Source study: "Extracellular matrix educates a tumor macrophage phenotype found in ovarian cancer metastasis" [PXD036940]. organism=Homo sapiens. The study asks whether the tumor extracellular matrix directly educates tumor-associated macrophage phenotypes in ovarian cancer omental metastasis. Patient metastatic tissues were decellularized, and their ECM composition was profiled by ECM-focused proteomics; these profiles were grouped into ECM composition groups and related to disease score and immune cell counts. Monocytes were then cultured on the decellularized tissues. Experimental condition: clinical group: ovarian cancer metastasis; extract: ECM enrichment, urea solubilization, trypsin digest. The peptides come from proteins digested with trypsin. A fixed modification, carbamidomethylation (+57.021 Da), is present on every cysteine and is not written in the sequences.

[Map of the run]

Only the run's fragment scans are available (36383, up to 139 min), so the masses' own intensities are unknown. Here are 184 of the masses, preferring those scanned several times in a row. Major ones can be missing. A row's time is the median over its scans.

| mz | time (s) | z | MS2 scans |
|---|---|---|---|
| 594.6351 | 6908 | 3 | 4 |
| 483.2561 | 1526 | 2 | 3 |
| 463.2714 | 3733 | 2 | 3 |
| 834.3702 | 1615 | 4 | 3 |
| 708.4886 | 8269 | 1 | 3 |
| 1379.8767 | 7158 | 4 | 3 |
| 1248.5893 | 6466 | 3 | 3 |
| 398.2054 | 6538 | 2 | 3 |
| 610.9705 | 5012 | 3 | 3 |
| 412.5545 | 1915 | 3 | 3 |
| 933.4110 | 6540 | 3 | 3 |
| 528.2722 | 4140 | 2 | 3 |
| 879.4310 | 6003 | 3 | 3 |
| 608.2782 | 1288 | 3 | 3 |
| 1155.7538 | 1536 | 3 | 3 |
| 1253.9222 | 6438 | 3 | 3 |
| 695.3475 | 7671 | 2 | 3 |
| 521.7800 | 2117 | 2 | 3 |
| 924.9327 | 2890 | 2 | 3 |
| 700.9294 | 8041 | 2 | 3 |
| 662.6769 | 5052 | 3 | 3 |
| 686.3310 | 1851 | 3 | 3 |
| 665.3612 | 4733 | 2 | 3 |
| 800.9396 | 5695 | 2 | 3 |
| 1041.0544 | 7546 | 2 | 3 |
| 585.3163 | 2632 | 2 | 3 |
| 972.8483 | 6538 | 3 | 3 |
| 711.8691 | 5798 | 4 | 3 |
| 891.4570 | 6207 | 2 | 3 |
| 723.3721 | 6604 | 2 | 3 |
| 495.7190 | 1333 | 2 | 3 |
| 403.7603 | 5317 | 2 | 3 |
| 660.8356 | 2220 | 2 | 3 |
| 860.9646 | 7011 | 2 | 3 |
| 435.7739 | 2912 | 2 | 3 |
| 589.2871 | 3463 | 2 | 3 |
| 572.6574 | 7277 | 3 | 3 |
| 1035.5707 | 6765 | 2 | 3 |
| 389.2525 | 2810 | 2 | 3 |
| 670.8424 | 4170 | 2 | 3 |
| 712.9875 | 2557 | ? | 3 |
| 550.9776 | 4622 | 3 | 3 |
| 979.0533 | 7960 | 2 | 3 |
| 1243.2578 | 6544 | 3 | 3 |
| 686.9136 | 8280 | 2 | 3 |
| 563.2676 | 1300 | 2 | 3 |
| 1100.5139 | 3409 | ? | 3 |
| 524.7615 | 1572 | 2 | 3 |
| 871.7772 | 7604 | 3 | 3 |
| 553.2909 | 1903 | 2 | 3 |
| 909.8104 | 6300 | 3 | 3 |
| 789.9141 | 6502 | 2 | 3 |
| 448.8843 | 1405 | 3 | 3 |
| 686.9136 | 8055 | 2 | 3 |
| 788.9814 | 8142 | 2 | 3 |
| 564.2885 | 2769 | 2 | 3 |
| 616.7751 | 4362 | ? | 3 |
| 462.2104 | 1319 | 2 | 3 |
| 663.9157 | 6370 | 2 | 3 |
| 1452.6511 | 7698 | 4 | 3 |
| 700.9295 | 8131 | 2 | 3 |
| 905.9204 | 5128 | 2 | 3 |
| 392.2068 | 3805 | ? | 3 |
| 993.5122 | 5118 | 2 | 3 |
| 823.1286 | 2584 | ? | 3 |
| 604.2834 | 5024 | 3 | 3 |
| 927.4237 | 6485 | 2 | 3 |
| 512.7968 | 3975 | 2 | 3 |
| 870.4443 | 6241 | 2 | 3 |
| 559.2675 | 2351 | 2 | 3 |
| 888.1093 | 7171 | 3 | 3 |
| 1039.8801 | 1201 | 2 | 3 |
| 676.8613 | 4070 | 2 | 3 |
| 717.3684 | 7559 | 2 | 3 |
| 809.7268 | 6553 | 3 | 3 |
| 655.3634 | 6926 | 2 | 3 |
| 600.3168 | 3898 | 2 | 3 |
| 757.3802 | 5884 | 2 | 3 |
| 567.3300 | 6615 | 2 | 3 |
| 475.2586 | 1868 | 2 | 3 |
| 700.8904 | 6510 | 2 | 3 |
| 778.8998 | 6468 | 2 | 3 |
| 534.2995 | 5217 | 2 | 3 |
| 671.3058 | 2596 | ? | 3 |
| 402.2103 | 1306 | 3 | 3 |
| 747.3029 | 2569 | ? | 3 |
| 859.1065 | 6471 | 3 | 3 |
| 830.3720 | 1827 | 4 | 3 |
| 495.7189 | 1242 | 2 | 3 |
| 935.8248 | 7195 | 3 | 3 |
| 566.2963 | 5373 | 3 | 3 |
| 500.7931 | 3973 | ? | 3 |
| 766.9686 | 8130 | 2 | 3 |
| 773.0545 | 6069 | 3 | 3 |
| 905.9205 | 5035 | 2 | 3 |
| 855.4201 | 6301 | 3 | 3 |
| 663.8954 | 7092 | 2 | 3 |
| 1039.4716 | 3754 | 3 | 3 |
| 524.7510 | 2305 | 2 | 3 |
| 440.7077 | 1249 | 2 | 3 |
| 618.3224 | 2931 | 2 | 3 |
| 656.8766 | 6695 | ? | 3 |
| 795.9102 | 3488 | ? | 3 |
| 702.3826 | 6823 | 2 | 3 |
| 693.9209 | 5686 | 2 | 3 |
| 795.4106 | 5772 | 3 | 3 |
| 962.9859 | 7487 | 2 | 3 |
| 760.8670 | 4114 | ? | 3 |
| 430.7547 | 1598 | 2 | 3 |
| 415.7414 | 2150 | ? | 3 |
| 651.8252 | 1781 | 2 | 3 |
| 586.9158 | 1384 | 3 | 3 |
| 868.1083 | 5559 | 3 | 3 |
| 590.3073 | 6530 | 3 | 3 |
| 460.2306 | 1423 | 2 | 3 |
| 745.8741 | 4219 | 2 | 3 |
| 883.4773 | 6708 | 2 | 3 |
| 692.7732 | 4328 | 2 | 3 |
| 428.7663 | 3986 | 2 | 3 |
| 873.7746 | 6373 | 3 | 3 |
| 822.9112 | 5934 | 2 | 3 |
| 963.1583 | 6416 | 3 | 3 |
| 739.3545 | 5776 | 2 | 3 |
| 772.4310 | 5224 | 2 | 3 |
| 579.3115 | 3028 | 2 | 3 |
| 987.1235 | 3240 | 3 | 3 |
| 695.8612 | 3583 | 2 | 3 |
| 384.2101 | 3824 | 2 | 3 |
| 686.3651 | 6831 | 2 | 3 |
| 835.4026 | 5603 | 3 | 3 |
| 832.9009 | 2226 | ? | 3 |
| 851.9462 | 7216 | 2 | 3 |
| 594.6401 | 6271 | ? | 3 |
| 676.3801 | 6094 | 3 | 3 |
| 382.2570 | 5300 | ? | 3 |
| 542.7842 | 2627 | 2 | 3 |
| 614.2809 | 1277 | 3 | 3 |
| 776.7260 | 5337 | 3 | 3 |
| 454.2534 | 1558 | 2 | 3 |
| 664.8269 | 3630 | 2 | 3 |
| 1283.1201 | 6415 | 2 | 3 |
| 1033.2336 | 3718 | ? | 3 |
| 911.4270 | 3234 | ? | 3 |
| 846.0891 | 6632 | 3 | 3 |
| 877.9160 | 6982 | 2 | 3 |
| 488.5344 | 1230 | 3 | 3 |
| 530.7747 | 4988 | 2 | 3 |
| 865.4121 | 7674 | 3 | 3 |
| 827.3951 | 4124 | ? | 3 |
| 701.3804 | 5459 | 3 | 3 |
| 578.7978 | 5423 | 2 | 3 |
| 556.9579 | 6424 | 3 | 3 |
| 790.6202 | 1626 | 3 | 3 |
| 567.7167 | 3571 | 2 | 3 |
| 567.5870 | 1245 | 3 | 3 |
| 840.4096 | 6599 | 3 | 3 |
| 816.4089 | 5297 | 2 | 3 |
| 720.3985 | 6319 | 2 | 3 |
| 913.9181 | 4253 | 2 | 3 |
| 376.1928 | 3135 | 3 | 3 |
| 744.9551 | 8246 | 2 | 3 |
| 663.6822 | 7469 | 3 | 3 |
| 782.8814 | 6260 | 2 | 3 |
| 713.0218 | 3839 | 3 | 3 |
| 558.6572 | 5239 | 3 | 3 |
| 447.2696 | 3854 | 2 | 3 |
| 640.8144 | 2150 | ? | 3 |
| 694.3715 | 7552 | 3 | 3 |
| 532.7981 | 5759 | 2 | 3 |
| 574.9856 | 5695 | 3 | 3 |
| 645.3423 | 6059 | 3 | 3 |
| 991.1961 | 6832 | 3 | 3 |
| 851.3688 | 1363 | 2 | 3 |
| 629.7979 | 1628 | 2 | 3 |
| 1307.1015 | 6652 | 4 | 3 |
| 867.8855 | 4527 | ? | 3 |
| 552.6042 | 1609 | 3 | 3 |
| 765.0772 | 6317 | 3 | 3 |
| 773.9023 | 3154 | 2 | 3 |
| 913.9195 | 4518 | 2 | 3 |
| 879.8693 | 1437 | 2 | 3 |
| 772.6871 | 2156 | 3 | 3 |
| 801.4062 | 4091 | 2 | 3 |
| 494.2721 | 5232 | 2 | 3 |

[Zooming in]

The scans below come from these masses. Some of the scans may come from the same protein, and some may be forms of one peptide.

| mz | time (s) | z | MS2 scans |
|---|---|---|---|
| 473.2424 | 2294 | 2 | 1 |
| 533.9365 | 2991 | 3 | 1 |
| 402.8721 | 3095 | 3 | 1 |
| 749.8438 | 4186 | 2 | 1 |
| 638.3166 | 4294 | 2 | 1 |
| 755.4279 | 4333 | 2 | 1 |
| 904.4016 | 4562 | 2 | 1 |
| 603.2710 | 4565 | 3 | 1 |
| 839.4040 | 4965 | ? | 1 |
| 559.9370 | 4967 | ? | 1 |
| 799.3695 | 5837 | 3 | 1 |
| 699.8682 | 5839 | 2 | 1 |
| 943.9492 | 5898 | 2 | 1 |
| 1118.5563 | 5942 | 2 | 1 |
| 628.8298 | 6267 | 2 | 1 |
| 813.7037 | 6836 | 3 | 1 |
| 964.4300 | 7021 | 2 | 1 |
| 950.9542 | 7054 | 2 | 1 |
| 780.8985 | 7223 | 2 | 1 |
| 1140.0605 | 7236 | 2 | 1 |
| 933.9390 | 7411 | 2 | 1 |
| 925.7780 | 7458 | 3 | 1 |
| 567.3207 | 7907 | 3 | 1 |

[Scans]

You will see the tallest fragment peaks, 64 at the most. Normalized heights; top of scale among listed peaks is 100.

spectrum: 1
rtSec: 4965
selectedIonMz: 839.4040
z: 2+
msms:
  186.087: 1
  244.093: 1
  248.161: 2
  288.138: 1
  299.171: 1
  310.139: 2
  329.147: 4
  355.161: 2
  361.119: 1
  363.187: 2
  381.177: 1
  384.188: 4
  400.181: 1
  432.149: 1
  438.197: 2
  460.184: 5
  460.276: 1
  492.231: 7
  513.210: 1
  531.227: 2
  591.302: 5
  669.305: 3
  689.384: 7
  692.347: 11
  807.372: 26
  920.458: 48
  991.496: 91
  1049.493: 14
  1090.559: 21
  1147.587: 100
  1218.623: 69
Sequence: GDVGMAGVAIDTVEDTK (99%)
Source protein: Methylmalonyl-CoA mutase, mitochondrial (MMUT, P22033)
What each peak is:
- y11, 1147.587
- y9, 991.496
- y12, 1218.623
- y8, 920.458
- y7, 807.372
- y10, 1090.559
- y6, 692.347
- y4, 492.231
- y5, 591.302
- b5, 460.184
- b4, 329.147
- b8-18, 669.305
- y2, 248.161
- b6, 531.227
- y3, 363.187
- b6-18, 513.210
- AGVA internal, 299.171
- VGM internal, 288.138

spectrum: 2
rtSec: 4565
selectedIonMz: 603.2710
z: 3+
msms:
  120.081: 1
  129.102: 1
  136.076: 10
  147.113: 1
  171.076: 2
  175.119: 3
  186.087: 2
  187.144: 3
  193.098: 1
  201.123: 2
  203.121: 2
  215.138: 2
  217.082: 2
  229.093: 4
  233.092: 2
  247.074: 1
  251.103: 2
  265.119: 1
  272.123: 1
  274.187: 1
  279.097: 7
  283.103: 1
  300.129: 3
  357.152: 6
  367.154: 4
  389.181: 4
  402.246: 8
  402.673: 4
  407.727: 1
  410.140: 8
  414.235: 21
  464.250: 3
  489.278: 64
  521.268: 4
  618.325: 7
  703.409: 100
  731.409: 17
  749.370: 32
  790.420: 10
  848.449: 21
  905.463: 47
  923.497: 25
Sequence: YDMVTDCGYTISQVR (99%)
Source protein: Olfactomedin-like protein 3 (OLFML3, Q9NRN5)
What each peak is:
- y6, 703.409
- y4, 489.278
- y8, 923.497
- immonium Y, 136.076
- y3, 402.246
- b3, 410.140
- b2, 279.097
- TI-28 internal, 187.144
- y1, 175.119
- a2, 251.103
- VT internal, 201.123
- TI internal, 215.138
- TD internal, 217.082
- y2, 274.187
- DM internal, 247.074
- YT internal, 265.119

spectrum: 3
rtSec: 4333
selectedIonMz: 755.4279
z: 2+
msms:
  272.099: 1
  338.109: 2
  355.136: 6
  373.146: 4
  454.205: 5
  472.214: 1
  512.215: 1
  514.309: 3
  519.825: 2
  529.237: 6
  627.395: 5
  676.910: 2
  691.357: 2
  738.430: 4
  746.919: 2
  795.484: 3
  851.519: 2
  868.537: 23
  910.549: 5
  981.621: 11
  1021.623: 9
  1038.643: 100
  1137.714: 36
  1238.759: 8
Sequence: [+43.0058]-NNTVGLIQLNRPK (85%)
Source protein: Enoyl-CoA hydratase, mitochondrial (ECHS1, P30084)
What each peak is:
- y9, 1038.643
- y10, 1137.714
- y7, 868.537
- y8, 981.621
- y9-17, 1021.623
- y11, 1238.759
- b3-18, 355.136
- b5, 529.237
- y5, 627.395
- b4-18, 454.205
- b3, 373.146
- y6-17, 738.430
- y4, 514.309
- prec-17^2, 746.919
- y9^2, 519.825
- y12^2, 676.910
- b5-17, 512.215
- b2, 272.099
- b4, 472.214

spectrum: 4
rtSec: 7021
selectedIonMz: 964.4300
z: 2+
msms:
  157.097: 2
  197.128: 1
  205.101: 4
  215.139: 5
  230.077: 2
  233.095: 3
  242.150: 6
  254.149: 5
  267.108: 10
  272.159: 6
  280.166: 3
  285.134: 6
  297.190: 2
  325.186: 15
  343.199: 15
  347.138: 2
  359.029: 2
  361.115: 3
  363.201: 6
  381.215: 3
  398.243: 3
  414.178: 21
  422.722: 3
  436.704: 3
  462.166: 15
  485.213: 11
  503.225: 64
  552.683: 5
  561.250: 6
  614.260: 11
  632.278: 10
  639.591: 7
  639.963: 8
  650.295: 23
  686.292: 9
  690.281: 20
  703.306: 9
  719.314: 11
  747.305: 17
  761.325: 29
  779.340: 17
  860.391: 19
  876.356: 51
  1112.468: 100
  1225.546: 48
Sequence: AGLTMNDIDAFEFHEAF (90%)
Source protein: Trifunctional enzyme subunit beta, mitochondrial (HADHB, P55084)
What each peak is:
- y9, 1112.468
- y4, 503.225
- y10, 1225.546
- y6-18, 761.325
- y5, 650.295
- EFH internal, 414.178
- y6, 779.340
- TMND internal, 462.166
- b4, 343.199
- b4-18, 325.186
- y4-18, 485.213
- y5-18, 632.278
- HE internal, 267.108
- b7, 703.306
- FH internal, 285.134
- b3, 242.150
- GLT internal, 272.159
- GLT-18 internal, 254.149
- LT internal, 215.139
- TM-28 internal, 205.101
- TM internal, 233.095
- MND internal, 361.115
- TMN internal, 347.138
- ND internal, 230.077
- LT-18 internal, 197.128

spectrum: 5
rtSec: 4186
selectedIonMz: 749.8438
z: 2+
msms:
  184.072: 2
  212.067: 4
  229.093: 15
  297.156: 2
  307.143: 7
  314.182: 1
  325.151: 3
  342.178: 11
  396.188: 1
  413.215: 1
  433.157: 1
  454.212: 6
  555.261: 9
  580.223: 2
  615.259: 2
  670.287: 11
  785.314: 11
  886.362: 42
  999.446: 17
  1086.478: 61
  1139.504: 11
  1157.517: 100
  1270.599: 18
Sequence: NNIASITDDTFCK (99%)
Source protein: Mimecan (OGN, P20774)
What each peak is:
- y10, 1157.517
- y9, 1086.478
- y7, 886.362
- y11, 1270.599
- y8, 999.446
- b2, 229.093
- y6, 785.314
- y10-18, 1139.504
- b3, 342.178
- y5, 670.287
- y4, 555.261
- y2, 307.143
- y3, 454.212
- b2-17, 212.067
- b3-17, 325.151
- TDDT internal, 433.157
- b4, 413.215
- b4-17, 396.188
- a3, 314.182

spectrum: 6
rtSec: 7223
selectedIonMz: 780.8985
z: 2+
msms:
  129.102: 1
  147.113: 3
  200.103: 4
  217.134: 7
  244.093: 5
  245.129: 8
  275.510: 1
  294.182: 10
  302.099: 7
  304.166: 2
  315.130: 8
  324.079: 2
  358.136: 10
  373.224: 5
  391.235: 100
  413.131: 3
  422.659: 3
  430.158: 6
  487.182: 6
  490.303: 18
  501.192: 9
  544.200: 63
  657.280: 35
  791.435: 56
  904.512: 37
Sequence: [+43.0058]-AQDEGLLSDVVPFK (90%)
Source protein: Trifunctional enzyme subunit beta, mitochondrial (HADHB, P55084)
What each peak is:
- y3, 391.235
- b5, 544.200
- y7, 791.435
- y8, 904.512
- b6, 657.280
- y4, 490.303
- y2, 294.182
- b3, 358.136
- PF internal, 245.129
- PF-28 internal, 217.134
- DEG internal, 302.099
- b4, 487.182
- QDEG internal, 430.158
- QD internal, 244.093
- y3-18, 373.224
- y1, 147.113
- y1-18, 129.102

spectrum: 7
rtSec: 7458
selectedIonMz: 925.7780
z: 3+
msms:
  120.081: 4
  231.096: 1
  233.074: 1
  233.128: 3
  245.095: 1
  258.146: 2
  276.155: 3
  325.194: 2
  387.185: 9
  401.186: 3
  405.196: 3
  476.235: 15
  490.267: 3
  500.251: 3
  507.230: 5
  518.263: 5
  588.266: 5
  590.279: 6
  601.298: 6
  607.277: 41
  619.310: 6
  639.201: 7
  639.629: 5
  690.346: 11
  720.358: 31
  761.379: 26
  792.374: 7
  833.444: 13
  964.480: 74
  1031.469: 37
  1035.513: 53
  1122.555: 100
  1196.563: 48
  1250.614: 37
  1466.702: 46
Sequence: PYGTVTAANSSFLTDGASAMLIMAEEK (99%)
Source protein: Trifunctional enzyme subunit beta, mitochondrial (HADHB, P55084)
What each peak is:
- y10, 1122.555
- y8, 964.480
- y9, 1035.513
- b12, 1196.563
- y14, 1466.702
- y5, 607.277
- b11-18, 1031.469
- y12, 1250.614
- y6, 720.358
- b8, 761.379
- y4, 476.235
- y7, 833.444
- b7, 690.346
- y3-18, 387.185
- b6-18, 601.298
- b6, 619.310
- b5, 518.263
- immonium F, 120.081
- b4-18, 401.186
- y3, 405.196
- b5-18, 500.251
- a2, 233.128
- y2, 276.155
- a5, 490.267
- y2-18, 258.146

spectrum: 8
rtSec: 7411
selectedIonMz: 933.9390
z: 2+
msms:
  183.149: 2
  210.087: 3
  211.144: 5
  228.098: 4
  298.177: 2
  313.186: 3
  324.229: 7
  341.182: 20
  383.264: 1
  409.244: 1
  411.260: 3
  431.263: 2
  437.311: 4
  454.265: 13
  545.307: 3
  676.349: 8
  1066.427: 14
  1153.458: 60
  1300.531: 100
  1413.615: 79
Sequence: [+43.0058]-SPLIIFSDCDMNNAVK (80%)
Source protein: 4-trimethylaminobutyraldehyde dehydrogenase (ALDH9A1, P49189), if the peptide is right
What each peak is:
- y11, 1300.531
- y12, 1413.615
- y10, 1153.458
- b3, 341.182
- y9, 1066.427
- b4, 454.265
- y6, 676.349
- PLI internal, 324.229
- PL internal, 211.144
- b2, 228.098
- PLII internal, 437.311
- a3, 313.186
- b2-18, 210.087
- y5, 545.307
- y4, 431.263
- PL-28 internal, 183.149

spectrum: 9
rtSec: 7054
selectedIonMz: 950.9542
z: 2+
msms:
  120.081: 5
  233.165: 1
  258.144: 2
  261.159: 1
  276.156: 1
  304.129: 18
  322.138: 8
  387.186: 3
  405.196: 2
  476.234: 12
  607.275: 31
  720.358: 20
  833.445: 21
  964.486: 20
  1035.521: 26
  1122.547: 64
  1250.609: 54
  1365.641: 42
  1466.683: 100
Relative to scan 7, the neutral mass is about 874.42 Da lighter. Shared peaks include scan 7's y5, y6, y7, y8, y9, y10, y12 and y14. Shifted by that mass: scan 7's b12 to 322.138 (b3 here).
Sequence: SSFLTDGASAMLIMAEEK (99%)
Source protein: Trifunctional enzyme subunit beta, mitochondrial (HADHB, P55084)
What each peak is:
- y14, 1466.683
- y10, 1122.547
- y12, 1250.609
- y13, 1365.641
- y5, 607.275
- y9, 1035.521
- y7, 833.445
- y6, 720.358
- y8, 964.486
- b3-18, 304.129
- y4, 476.234
- b3, 322.138
- immonium F, 120.081
- y3-18, 387.186
- y3, 405.196
- y2-18, 258.144
- FL-28 internal, 233.165
- y2, 276.156
- FL internal, 261.159

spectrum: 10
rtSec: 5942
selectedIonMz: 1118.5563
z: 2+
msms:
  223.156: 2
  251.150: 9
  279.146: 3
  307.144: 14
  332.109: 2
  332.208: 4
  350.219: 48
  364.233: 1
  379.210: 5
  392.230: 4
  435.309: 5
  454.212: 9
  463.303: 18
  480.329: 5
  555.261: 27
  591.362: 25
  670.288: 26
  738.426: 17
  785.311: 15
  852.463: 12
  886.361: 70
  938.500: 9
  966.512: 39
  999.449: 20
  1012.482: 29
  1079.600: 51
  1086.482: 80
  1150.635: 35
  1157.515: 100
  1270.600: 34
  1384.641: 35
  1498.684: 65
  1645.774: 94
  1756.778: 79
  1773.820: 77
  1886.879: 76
Against scan 5, this peptide measures about 737.42 Da heavier. The peaks in common include that scan's y4, y5, y6, y7, y8, y9, y10 and y11. Moved by the same mass: scan 5's b2 to 966.512 (b8 here), b3 to 1079.600 (b9 here), b4 to 1150.635 (b10 here).
Sequence: VIHLQFNNIASITDDTFCK (99%)
Source protein: Mimecan (OGN, P20774)
What each peak is:
- y10, 1157.515
- y9, 1086.482
- y15-17, 1756.778
- y15, 1773.820
- y7, 886.361
- y13, 1498.684
- b9, 1079.600
- b3, 350.219
- b8, 966.512
- b10, 1150.635
- y12, 1384.641
- y11, 1270.600
- y17^2, 1012.482
- y4, 555.261
- y5, 670.288
- b5, 591.362
- y8, 999.449
- b4, 463.303
- b6, 738.426
- y6, 785.311
- y2, 307.144
- y3, 454.212
- IH internal, 251.150
- HLQ internal, 379.210
- a4, 435.309
- b3-18, 332.208
- IH-28 internal, 223.156
- TDD internal, 332.109
- IHL internal, 364.233

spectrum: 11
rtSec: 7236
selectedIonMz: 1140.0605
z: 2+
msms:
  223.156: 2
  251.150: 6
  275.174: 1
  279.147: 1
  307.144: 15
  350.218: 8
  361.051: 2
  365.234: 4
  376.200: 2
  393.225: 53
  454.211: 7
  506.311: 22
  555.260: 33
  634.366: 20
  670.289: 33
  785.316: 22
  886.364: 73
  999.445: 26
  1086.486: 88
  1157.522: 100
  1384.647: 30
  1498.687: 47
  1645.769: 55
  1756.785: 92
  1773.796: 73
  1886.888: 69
Against scan 10, this peptide measures about 43.01 Da heavier. Recurring here: scan 10's y6, y7, y8, y9, y10, y12, y13 and y15. Moved by the same mass: that scan's b3 to 393.225, b4 to 506.311, b5 to 634.366.
Sequence: [+43.0058]-VIHLQFNNIASITDDTFCK (85%)
Source protein: Mimecan (OGN, P20774)
What each peak is:
- y10, 1157.522
- y15-17, 1756.785
- y9, 1086.486
- y7, 886.364
- y15, 1773.796
- y16, 1886.888
- y14, 1645.769
- b3, 393.225
- y13, 1498.687
- y5, 670.289
- y4, 555.260
- y12, 1384.647
- y8, 999.445
- b4, 506.311
- y6, 785.316
- b5, 634.366
- y2, 307.144
- y3, 454.211
- IH internal, 251.150
- a3, 365.234
- IH-28 internal, 223.156

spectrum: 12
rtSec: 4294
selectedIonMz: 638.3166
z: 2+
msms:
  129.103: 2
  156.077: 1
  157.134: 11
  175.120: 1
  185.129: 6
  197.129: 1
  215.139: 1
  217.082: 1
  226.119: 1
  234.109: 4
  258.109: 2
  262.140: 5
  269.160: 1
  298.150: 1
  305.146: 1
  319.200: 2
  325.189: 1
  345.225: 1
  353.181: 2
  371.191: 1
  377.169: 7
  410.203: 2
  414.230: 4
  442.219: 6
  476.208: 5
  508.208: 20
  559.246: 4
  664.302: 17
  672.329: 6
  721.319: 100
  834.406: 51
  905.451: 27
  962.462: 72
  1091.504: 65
Sequence: ALEGALGGVMDDK (99%)
Source protein: Dysferlin (DYSF, O75923)
What each peak is:
- y7, 721.319
- y10, 962.462
- y11, 1091.504
- y8, 834.406
- y4, 508.208
- y6, 664.302
- a2, 157.134
- y3, 377.169
- b2, 185.129
- y2, 262.140
- y1-18, 129.103
- EGA internal, 258.109
- b4-18, 353.181
- b4, 371.191

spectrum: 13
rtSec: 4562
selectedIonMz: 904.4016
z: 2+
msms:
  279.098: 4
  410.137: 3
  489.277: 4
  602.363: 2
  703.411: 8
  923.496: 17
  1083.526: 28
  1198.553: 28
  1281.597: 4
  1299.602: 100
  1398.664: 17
The same neutral mass as scan 2, in a different charge state and at about the same time. The peaks in common include scan 2's b2, b3, y4, y6 and y8.
Sequence: YDMVTDCGYTISQVR (99%)
Source protein: Olfactomedin-like protein 3 (OLFML3, Q9NRN5)
What each peak is:
- y11, 1299.602
- y10, 1198.553
- y9, 1083.526
- y12, 1398.664
- y8, 923.496
- y6, 703.411
- y4, 489.277
- y11-18, 1281.597
- b2, 279.098
- b3, 410.137
- y5, 602.363

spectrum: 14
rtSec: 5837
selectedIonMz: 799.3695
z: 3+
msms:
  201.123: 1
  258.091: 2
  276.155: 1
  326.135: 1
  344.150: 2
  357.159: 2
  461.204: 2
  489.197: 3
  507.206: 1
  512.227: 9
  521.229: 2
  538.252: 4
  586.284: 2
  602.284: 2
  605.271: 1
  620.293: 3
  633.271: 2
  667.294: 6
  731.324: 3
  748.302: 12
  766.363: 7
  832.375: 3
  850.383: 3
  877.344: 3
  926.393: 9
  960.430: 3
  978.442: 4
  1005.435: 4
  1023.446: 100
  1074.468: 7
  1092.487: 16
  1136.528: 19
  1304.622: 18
Sequence: EVDYLETQNPALPCVEFDEK (99%)
Source protein: Olfactomedin-like protein 3 (OLFML3, Q9NRN5)
What each peak is:
- y8, 1023.446
- y9, 1136.528
- y11, 1304.622
- b9, 1092.487
- PCVEFD internal, 748.302
- y7, 926.393
- y8^2, 512.227
- y6, 766.363
- b9-18, 1074.468
- y5, 667.294
- b8, 978.442
- y4, 538.252
- y8-18, 1005.435
- b4-18, 489.197
- b8-18, 960.430
- b7-18, 832.375
- b5, 620.293
- b7, 850.383
- b6-18, 731.324
- PCVEF internal, 633.271
- b5-18, 602.284
- PCV internal, 357.159
- y4-17, 521.229
- PC internal, 258.091
- b3, 344.150
- b3-18, 326.135
- y2, 276.155
- b4, 507.206
- a2, 201.123

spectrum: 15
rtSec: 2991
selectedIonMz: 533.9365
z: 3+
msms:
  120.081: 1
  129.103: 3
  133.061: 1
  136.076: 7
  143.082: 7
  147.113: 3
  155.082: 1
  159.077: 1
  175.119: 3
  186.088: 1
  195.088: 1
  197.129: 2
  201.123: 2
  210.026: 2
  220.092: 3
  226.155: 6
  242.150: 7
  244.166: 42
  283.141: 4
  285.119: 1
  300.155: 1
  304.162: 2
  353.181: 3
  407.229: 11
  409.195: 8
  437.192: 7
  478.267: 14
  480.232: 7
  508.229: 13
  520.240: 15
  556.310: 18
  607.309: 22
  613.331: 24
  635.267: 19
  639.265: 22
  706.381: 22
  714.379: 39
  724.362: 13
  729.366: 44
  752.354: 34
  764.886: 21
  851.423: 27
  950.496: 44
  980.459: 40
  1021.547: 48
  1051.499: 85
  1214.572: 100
Sequence: AAGGQGHAMIVEAYPK (99%)
Source protein: Trifunctional enzyme subunit beta, mitochondrial (HADHB, P55084)
What each peak is:
- y9, 1021.547
- y8, 950.496
- y14^2, 729.366
- y2, 244.166
- y6, 706.381
- y5, 607.309
- y15^2, 764.886
- y4, 478.267
- y3, 407.229
- immonium Y, 136.076
- b2, 143.082
- y2-18, 226.155
- y1, 147.113
- y1-18, 129.103
- y5^2, 304.162
- VEA internal, 300.155
- AGG internal, 186.088

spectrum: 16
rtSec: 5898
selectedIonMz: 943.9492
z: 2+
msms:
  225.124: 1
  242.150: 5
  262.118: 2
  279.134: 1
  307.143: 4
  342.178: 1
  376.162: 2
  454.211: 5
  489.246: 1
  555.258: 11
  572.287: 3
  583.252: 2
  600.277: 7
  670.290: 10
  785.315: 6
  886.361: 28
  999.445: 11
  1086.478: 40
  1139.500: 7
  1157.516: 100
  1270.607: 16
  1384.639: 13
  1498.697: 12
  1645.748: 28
Compared with scan 10, this peptide measures about 349.21 Da lighter. Shared peaks include that scan's y6, y7, y8, y9, y10, y11, y12 and y13. Shifted by that mass: that scan's b5 to 242.150 (b2 here).
Sequence: LQFNNIASITDDTFCK (99%)
Source protein: Mimecan (OGN, P20774)
What each peak is:
- y10, 1157.516
- y9, 1086.478
- y14, 1645.748
- y7, 886.361
- y11, 1270.607
- y12, 1384.639
- y13, 1498.697
- y4, 555.258
- y8, 999.445
- y5, 670.290
- b5-17, 600.277
- y10-18, 1139.500
- y6, 785.315
- y3, 454.211
- b2, 242.150
- y2, 307.143
- FNN internal, 376.162
- FN internal, 262.118
- FNNI internal, 489.246
- b2-17, 225.124
- NNI internal, 342.178

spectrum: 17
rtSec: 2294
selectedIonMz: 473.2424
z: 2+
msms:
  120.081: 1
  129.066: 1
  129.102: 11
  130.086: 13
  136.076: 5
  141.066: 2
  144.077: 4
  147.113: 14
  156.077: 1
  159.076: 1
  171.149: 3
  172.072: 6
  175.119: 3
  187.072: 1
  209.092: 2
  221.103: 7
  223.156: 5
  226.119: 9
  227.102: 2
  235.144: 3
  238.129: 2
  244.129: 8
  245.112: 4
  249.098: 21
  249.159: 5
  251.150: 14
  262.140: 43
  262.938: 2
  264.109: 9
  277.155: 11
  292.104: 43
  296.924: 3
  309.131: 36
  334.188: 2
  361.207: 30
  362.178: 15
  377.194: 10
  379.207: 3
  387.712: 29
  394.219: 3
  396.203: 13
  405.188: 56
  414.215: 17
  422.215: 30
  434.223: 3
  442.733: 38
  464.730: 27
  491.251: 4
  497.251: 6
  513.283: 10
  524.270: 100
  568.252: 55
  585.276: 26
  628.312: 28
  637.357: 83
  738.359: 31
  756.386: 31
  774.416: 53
Sequence: [+43.0058]-QHLYVDK (90%)
Source protein: Succinate--CoA ligase [ADP/GDP-forming] subunit alpha, mitochondrial (SUCLG1, P53597)
What each peak is:
- y4, 524.270
- y5, 637.357
- b3-17, 405.188
- b4-17, 568.252
- y6, 774.416
- b2-17, 292.104
- y2, 262.140
- b2, 309.131
- b3, 422.215
- y3, 361.207
- y6^2, 387.712
- prec-17^2, 464.730
- b4, 585.276
- HLY internal, 414.215
- y1, 147.113
- HL internal, 251.150
- y1-17, 130.086
- LY internal, 277.155
- y1-18, 129.102
- HLYV internal, 513.283
- y2-18, 244.129
- b1, 172.072
- LY-28 internal, 249.159
- HL-28 internal, 223.156
- immonium Y, 136.076
- LYVD internal, 491.251
- a1, 144.077
- y2-17, 245.112
- a3, 394.219

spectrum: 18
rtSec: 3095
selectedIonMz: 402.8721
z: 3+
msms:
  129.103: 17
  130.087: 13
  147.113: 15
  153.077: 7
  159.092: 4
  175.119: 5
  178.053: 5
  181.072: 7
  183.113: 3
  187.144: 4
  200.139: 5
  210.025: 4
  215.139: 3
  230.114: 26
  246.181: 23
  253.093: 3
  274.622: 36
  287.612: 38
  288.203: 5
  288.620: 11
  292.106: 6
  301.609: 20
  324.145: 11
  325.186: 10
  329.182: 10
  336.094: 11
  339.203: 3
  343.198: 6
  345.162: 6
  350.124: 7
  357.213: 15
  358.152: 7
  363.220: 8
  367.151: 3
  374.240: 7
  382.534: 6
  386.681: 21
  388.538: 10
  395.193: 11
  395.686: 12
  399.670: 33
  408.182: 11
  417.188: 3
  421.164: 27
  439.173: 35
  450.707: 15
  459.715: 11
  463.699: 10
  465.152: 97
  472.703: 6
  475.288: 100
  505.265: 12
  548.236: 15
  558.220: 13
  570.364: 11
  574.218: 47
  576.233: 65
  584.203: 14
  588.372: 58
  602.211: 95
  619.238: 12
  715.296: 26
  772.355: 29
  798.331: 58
Sequence: [+43.0058]-HWDHLTQVK (45%)
Source protein: Enoyl-CoA hydratase, mitochondrial (ECHS1, P30084), if the peptide is right
What each peak is:
- y4, 475.288
- y5, 588.372
- WDH internal, 439.173
- y2, 246.181
- y1-18, 129.103
- y1, 147.113
- y3-17, 357.213
- y1-17, 130.087
- y8-17^2, 505.265
- b4, 619.238
- b6-18^2, 408.182
- y5-18, 570.364
- TQV internal, 329.182
- LTQ-18 internal, 325.186
- y6^2, 363.220
- b1, 181.072
- y3, 374.240
- a1, 153.077
- b7-17^2, 472.703
- LTQ internal, 343.198
- immonium W, 159.092
- b6^2, 417.188
- b2, 367.151

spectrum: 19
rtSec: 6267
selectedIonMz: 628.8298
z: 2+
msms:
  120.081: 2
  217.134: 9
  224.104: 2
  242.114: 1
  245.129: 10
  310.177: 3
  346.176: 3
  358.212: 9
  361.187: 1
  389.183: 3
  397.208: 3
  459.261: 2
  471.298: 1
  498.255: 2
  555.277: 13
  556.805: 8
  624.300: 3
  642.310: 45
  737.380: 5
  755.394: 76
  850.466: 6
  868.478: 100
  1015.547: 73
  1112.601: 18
Sequence: [+43.0058]-TPFLLSGTSYK (90%)
Source protein: Trifunctional enzyme subunit beta, mitochondrial (HADHB, P55084)
What each peak is:
- y8, 868.478
- y7, 755.394
- y9, 1015.547
- y6, 642.310
- y10, 1112.601
- y5, 555.277
- PF internal, 245.129
- PFL internal, 358.212
- PF-28 internal, 217.134
- y10^2, 556.805
- y8-18, 850.466
- y7-18, 737.380
- y3, 397.208
- y6-18, 624.300
- b3, 389.183
- y2, 310.177
- y4, 498.255
- b2-18, 224.104
- immonium F, 120.081
- a3, 361.187
- PFLL internal, 471.298
- b2, 242.114

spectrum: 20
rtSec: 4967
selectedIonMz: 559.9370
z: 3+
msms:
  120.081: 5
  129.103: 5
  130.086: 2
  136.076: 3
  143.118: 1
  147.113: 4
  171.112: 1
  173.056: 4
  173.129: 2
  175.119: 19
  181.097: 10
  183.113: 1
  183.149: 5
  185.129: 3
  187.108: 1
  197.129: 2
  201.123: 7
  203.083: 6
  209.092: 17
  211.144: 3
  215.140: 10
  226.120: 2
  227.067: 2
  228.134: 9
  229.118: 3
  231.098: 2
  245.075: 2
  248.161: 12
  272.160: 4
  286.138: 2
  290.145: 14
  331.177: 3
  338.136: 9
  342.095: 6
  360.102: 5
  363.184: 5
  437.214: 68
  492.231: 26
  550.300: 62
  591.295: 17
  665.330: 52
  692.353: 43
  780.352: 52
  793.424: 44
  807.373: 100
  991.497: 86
Same neutral mass as scan 1, in a different charge state and at about the same time. Recurring here: that scan's y2, y3, y4, y5, y6, y7 and y9.
Sequence: GDVGMAGVAIDTVEDTK (99%)
Source protein: Methylmalonyl-CoA mutase, mitochondrial (MMUT, P22033)
What each peak is:
- y7, 807.373
- y9, 991.497
- y6, 692.353
- y4, 492.231
- y5, 591.295
- y2, 248.161
- AGV internal, 228.134
- TV internal, 201.123
- MA internal, 203.083
- y1-18, 129.103
- y3, 363.184
- y1, 147.113
- b2, 173.056
- ID internal, 229.118
- AI internal, 185.129
- ED-18 internal, 227.067
- y1-17, 130.086
- ED internal, 245.075
- TV-28 internal, 173.129
- VA internal, 171.112
- TV-18 internal, 183.113
- VA-28 internal, 143.118

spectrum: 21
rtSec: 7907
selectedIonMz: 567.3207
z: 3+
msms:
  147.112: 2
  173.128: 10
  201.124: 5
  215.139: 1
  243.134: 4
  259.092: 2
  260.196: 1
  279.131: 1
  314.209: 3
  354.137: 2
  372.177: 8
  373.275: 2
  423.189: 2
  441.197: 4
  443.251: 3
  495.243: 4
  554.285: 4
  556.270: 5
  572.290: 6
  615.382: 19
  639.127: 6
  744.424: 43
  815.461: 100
Sequence: SLLEELSLAENQLLK (99%)
Source protein: Mimecan (OGN, P20774)
What each peak is:
- y7, 815.461
- y6, 744.424
- y5, 615.382
- a2, 173.128
- LEE internal, 372.177
- b5, 572.290
- b2, 201.124
- LE internal, 243.134
- b5-18, 554.285
- b4, 443.251
- b3, 314.209
- y3, 373.275
- EE internal, 259.092
- y1, 147.112
- y2, 260.196
- LE-28 internal, 215.139

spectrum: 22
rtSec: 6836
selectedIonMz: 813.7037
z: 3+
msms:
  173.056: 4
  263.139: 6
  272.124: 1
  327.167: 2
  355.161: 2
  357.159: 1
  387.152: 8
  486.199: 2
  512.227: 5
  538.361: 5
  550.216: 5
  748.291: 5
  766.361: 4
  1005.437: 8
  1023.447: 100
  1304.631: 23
Sequence: [+43.0058]-EVDYLETQNPALPCVEFDEK (40%)
Source protein: Olfactomedin-like protein 3 (OLFML3, Q9NRN5), if the peptide is right
What each peak is:
- y8, 1023.447
- y11, 1304.631
- y8-18, 1005.437
- b3, 387.152
- b4, 550.216
- y8^2, 512.227
- y6, 766.361
- b1, 173.056
- PCVE internal, 486.199
- PCV internal, 357.159
- b2, 272.124

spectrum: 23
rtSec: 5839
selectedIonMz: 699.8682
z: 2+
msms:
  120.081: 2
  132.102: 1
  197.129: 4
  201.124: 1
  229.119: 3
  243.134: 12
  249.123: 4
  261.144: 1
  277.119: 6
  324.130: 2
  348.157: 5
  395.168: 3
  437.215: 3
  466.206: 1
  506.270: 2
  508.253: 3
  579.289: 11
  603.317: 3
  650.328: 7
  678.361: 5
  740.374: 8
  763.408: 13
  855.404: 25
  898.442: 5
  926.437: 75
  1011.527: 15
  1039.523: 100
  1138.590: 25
Sequence: FEALAAHDALVEL (99%)
Source protein: Fumarate hydratase, mitochondrial (FH, P07954)
What each peak is:
- b10, 1039.523
- b9, 926.437
- b11, 1138.590
- b8, 855.404
- a10, 1011.527
- y2-18, 243.134
- b7, 740.374
- b2, 277.119
- b3, 348.157
- a9, 898.442
- a2, 249.123
- HDAL internal, 437.215
- AAHD internal, 395.168
- VE internal, 229.119
- b6, 603.317
- AHD internal, 324.130
- immonium F, 120.081
- VE-28 internal, 201.124
- y1, 132.102
- y2, 261.144

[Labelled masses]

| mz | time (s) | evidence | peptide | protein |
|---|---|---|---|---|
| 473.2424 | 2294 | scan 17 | [+43.0058]-QHLYVDK | SUCLG1 |
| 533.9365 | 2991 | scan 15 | AAGGQGHAMIVEAYPK | HADHB |
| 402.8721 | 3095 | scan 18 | [+43.0058]-HWDHLTQVK (only a guess) | ECHS1, if the peptide is right |
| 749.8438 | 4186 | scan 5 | NNIASITDDTFCK | OGN |
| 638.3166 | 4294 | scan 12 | ALEGALGGVMDDK | DYSF |
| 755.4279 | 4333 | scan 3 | [+43.0058]-NNTVGLIQLNRPK | ECHS1 |
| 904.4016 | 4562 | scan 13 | YDMVTDCGYTISQVR | OLFML3 |
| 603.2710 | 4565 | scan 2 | YDMVTDCGYTISQVR | OLFML3 |
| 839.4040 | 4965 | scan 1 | GDVGMAGVAIDTVEDTK | MMUT |
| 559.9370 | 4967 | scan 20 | GDVGMAGVAIDTVEDTK | MMUT |
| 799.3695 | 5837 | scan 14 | EVDYLETQNPALPCVEFDEK | OLFML3 |
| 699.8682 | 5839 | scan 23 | FEALAAHDALVEL | FH |
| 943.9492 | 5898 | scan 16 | LQFNNIASITDDTFCK | OGN |
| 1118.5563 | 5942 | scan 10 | VIHLQFNNIASITDDTFCK | OGN |
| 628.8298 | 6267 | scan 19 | [+43.0058]-TPFLLSGTSYK | HADHB |
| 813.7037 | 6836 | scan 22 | [+43.0058]-EVDYLETQNPALPCVEFDEK (only a guess) | OLFML3, if the peptide is right |
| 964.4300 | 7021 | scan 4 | AGLTMNDIDAFEFHEAF | HADHB |
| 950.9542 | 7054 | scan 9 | SSFLTDGASAMLIMAEEK | HADHB |
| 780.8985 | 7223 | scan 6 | [+43.0058]-AQDEGLLSDVVPFK | HADHB |
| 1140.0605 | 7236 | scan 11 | [+43.0058]-VIHLQFNNIASITDDTFCK | OGN |
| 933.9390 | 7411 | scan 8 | [+43.0058]-SPLIIFSDCDMNNAVK (uncertain) | ALDH9A1, if the peptide is right |
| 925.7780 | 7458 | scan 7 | PYGTVTAANSSFLTDGASAMLIMAEEK | HADHB |
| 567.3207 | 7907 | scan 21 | SLLEELSLAENQLLK | OGN |

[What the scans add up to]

- Scans 2, 13 and 14: 2 peptides of Olfactomedin-like protein 3 (OLFML3, Q9NRN5). These scans cover residues 93-112 and 129-143 of its 406 residues. Scan 22 may belong here too.
- Scans 4, 6, 7, 9, 15 and 19: 6 peptides of Trifunctional enzyme subunit beta, mitochondrial (HADHB, P55084). These scans cover residues 62-72, 255-268, 299-325, 366-382 and 459-474 of its 474 residues.
- Scans 5, 10, 11, 16 and 21: 4 peptides of Mimecan (OGN, P20774). These scans cover residues 167-181 and 238-256 of its 298 residues.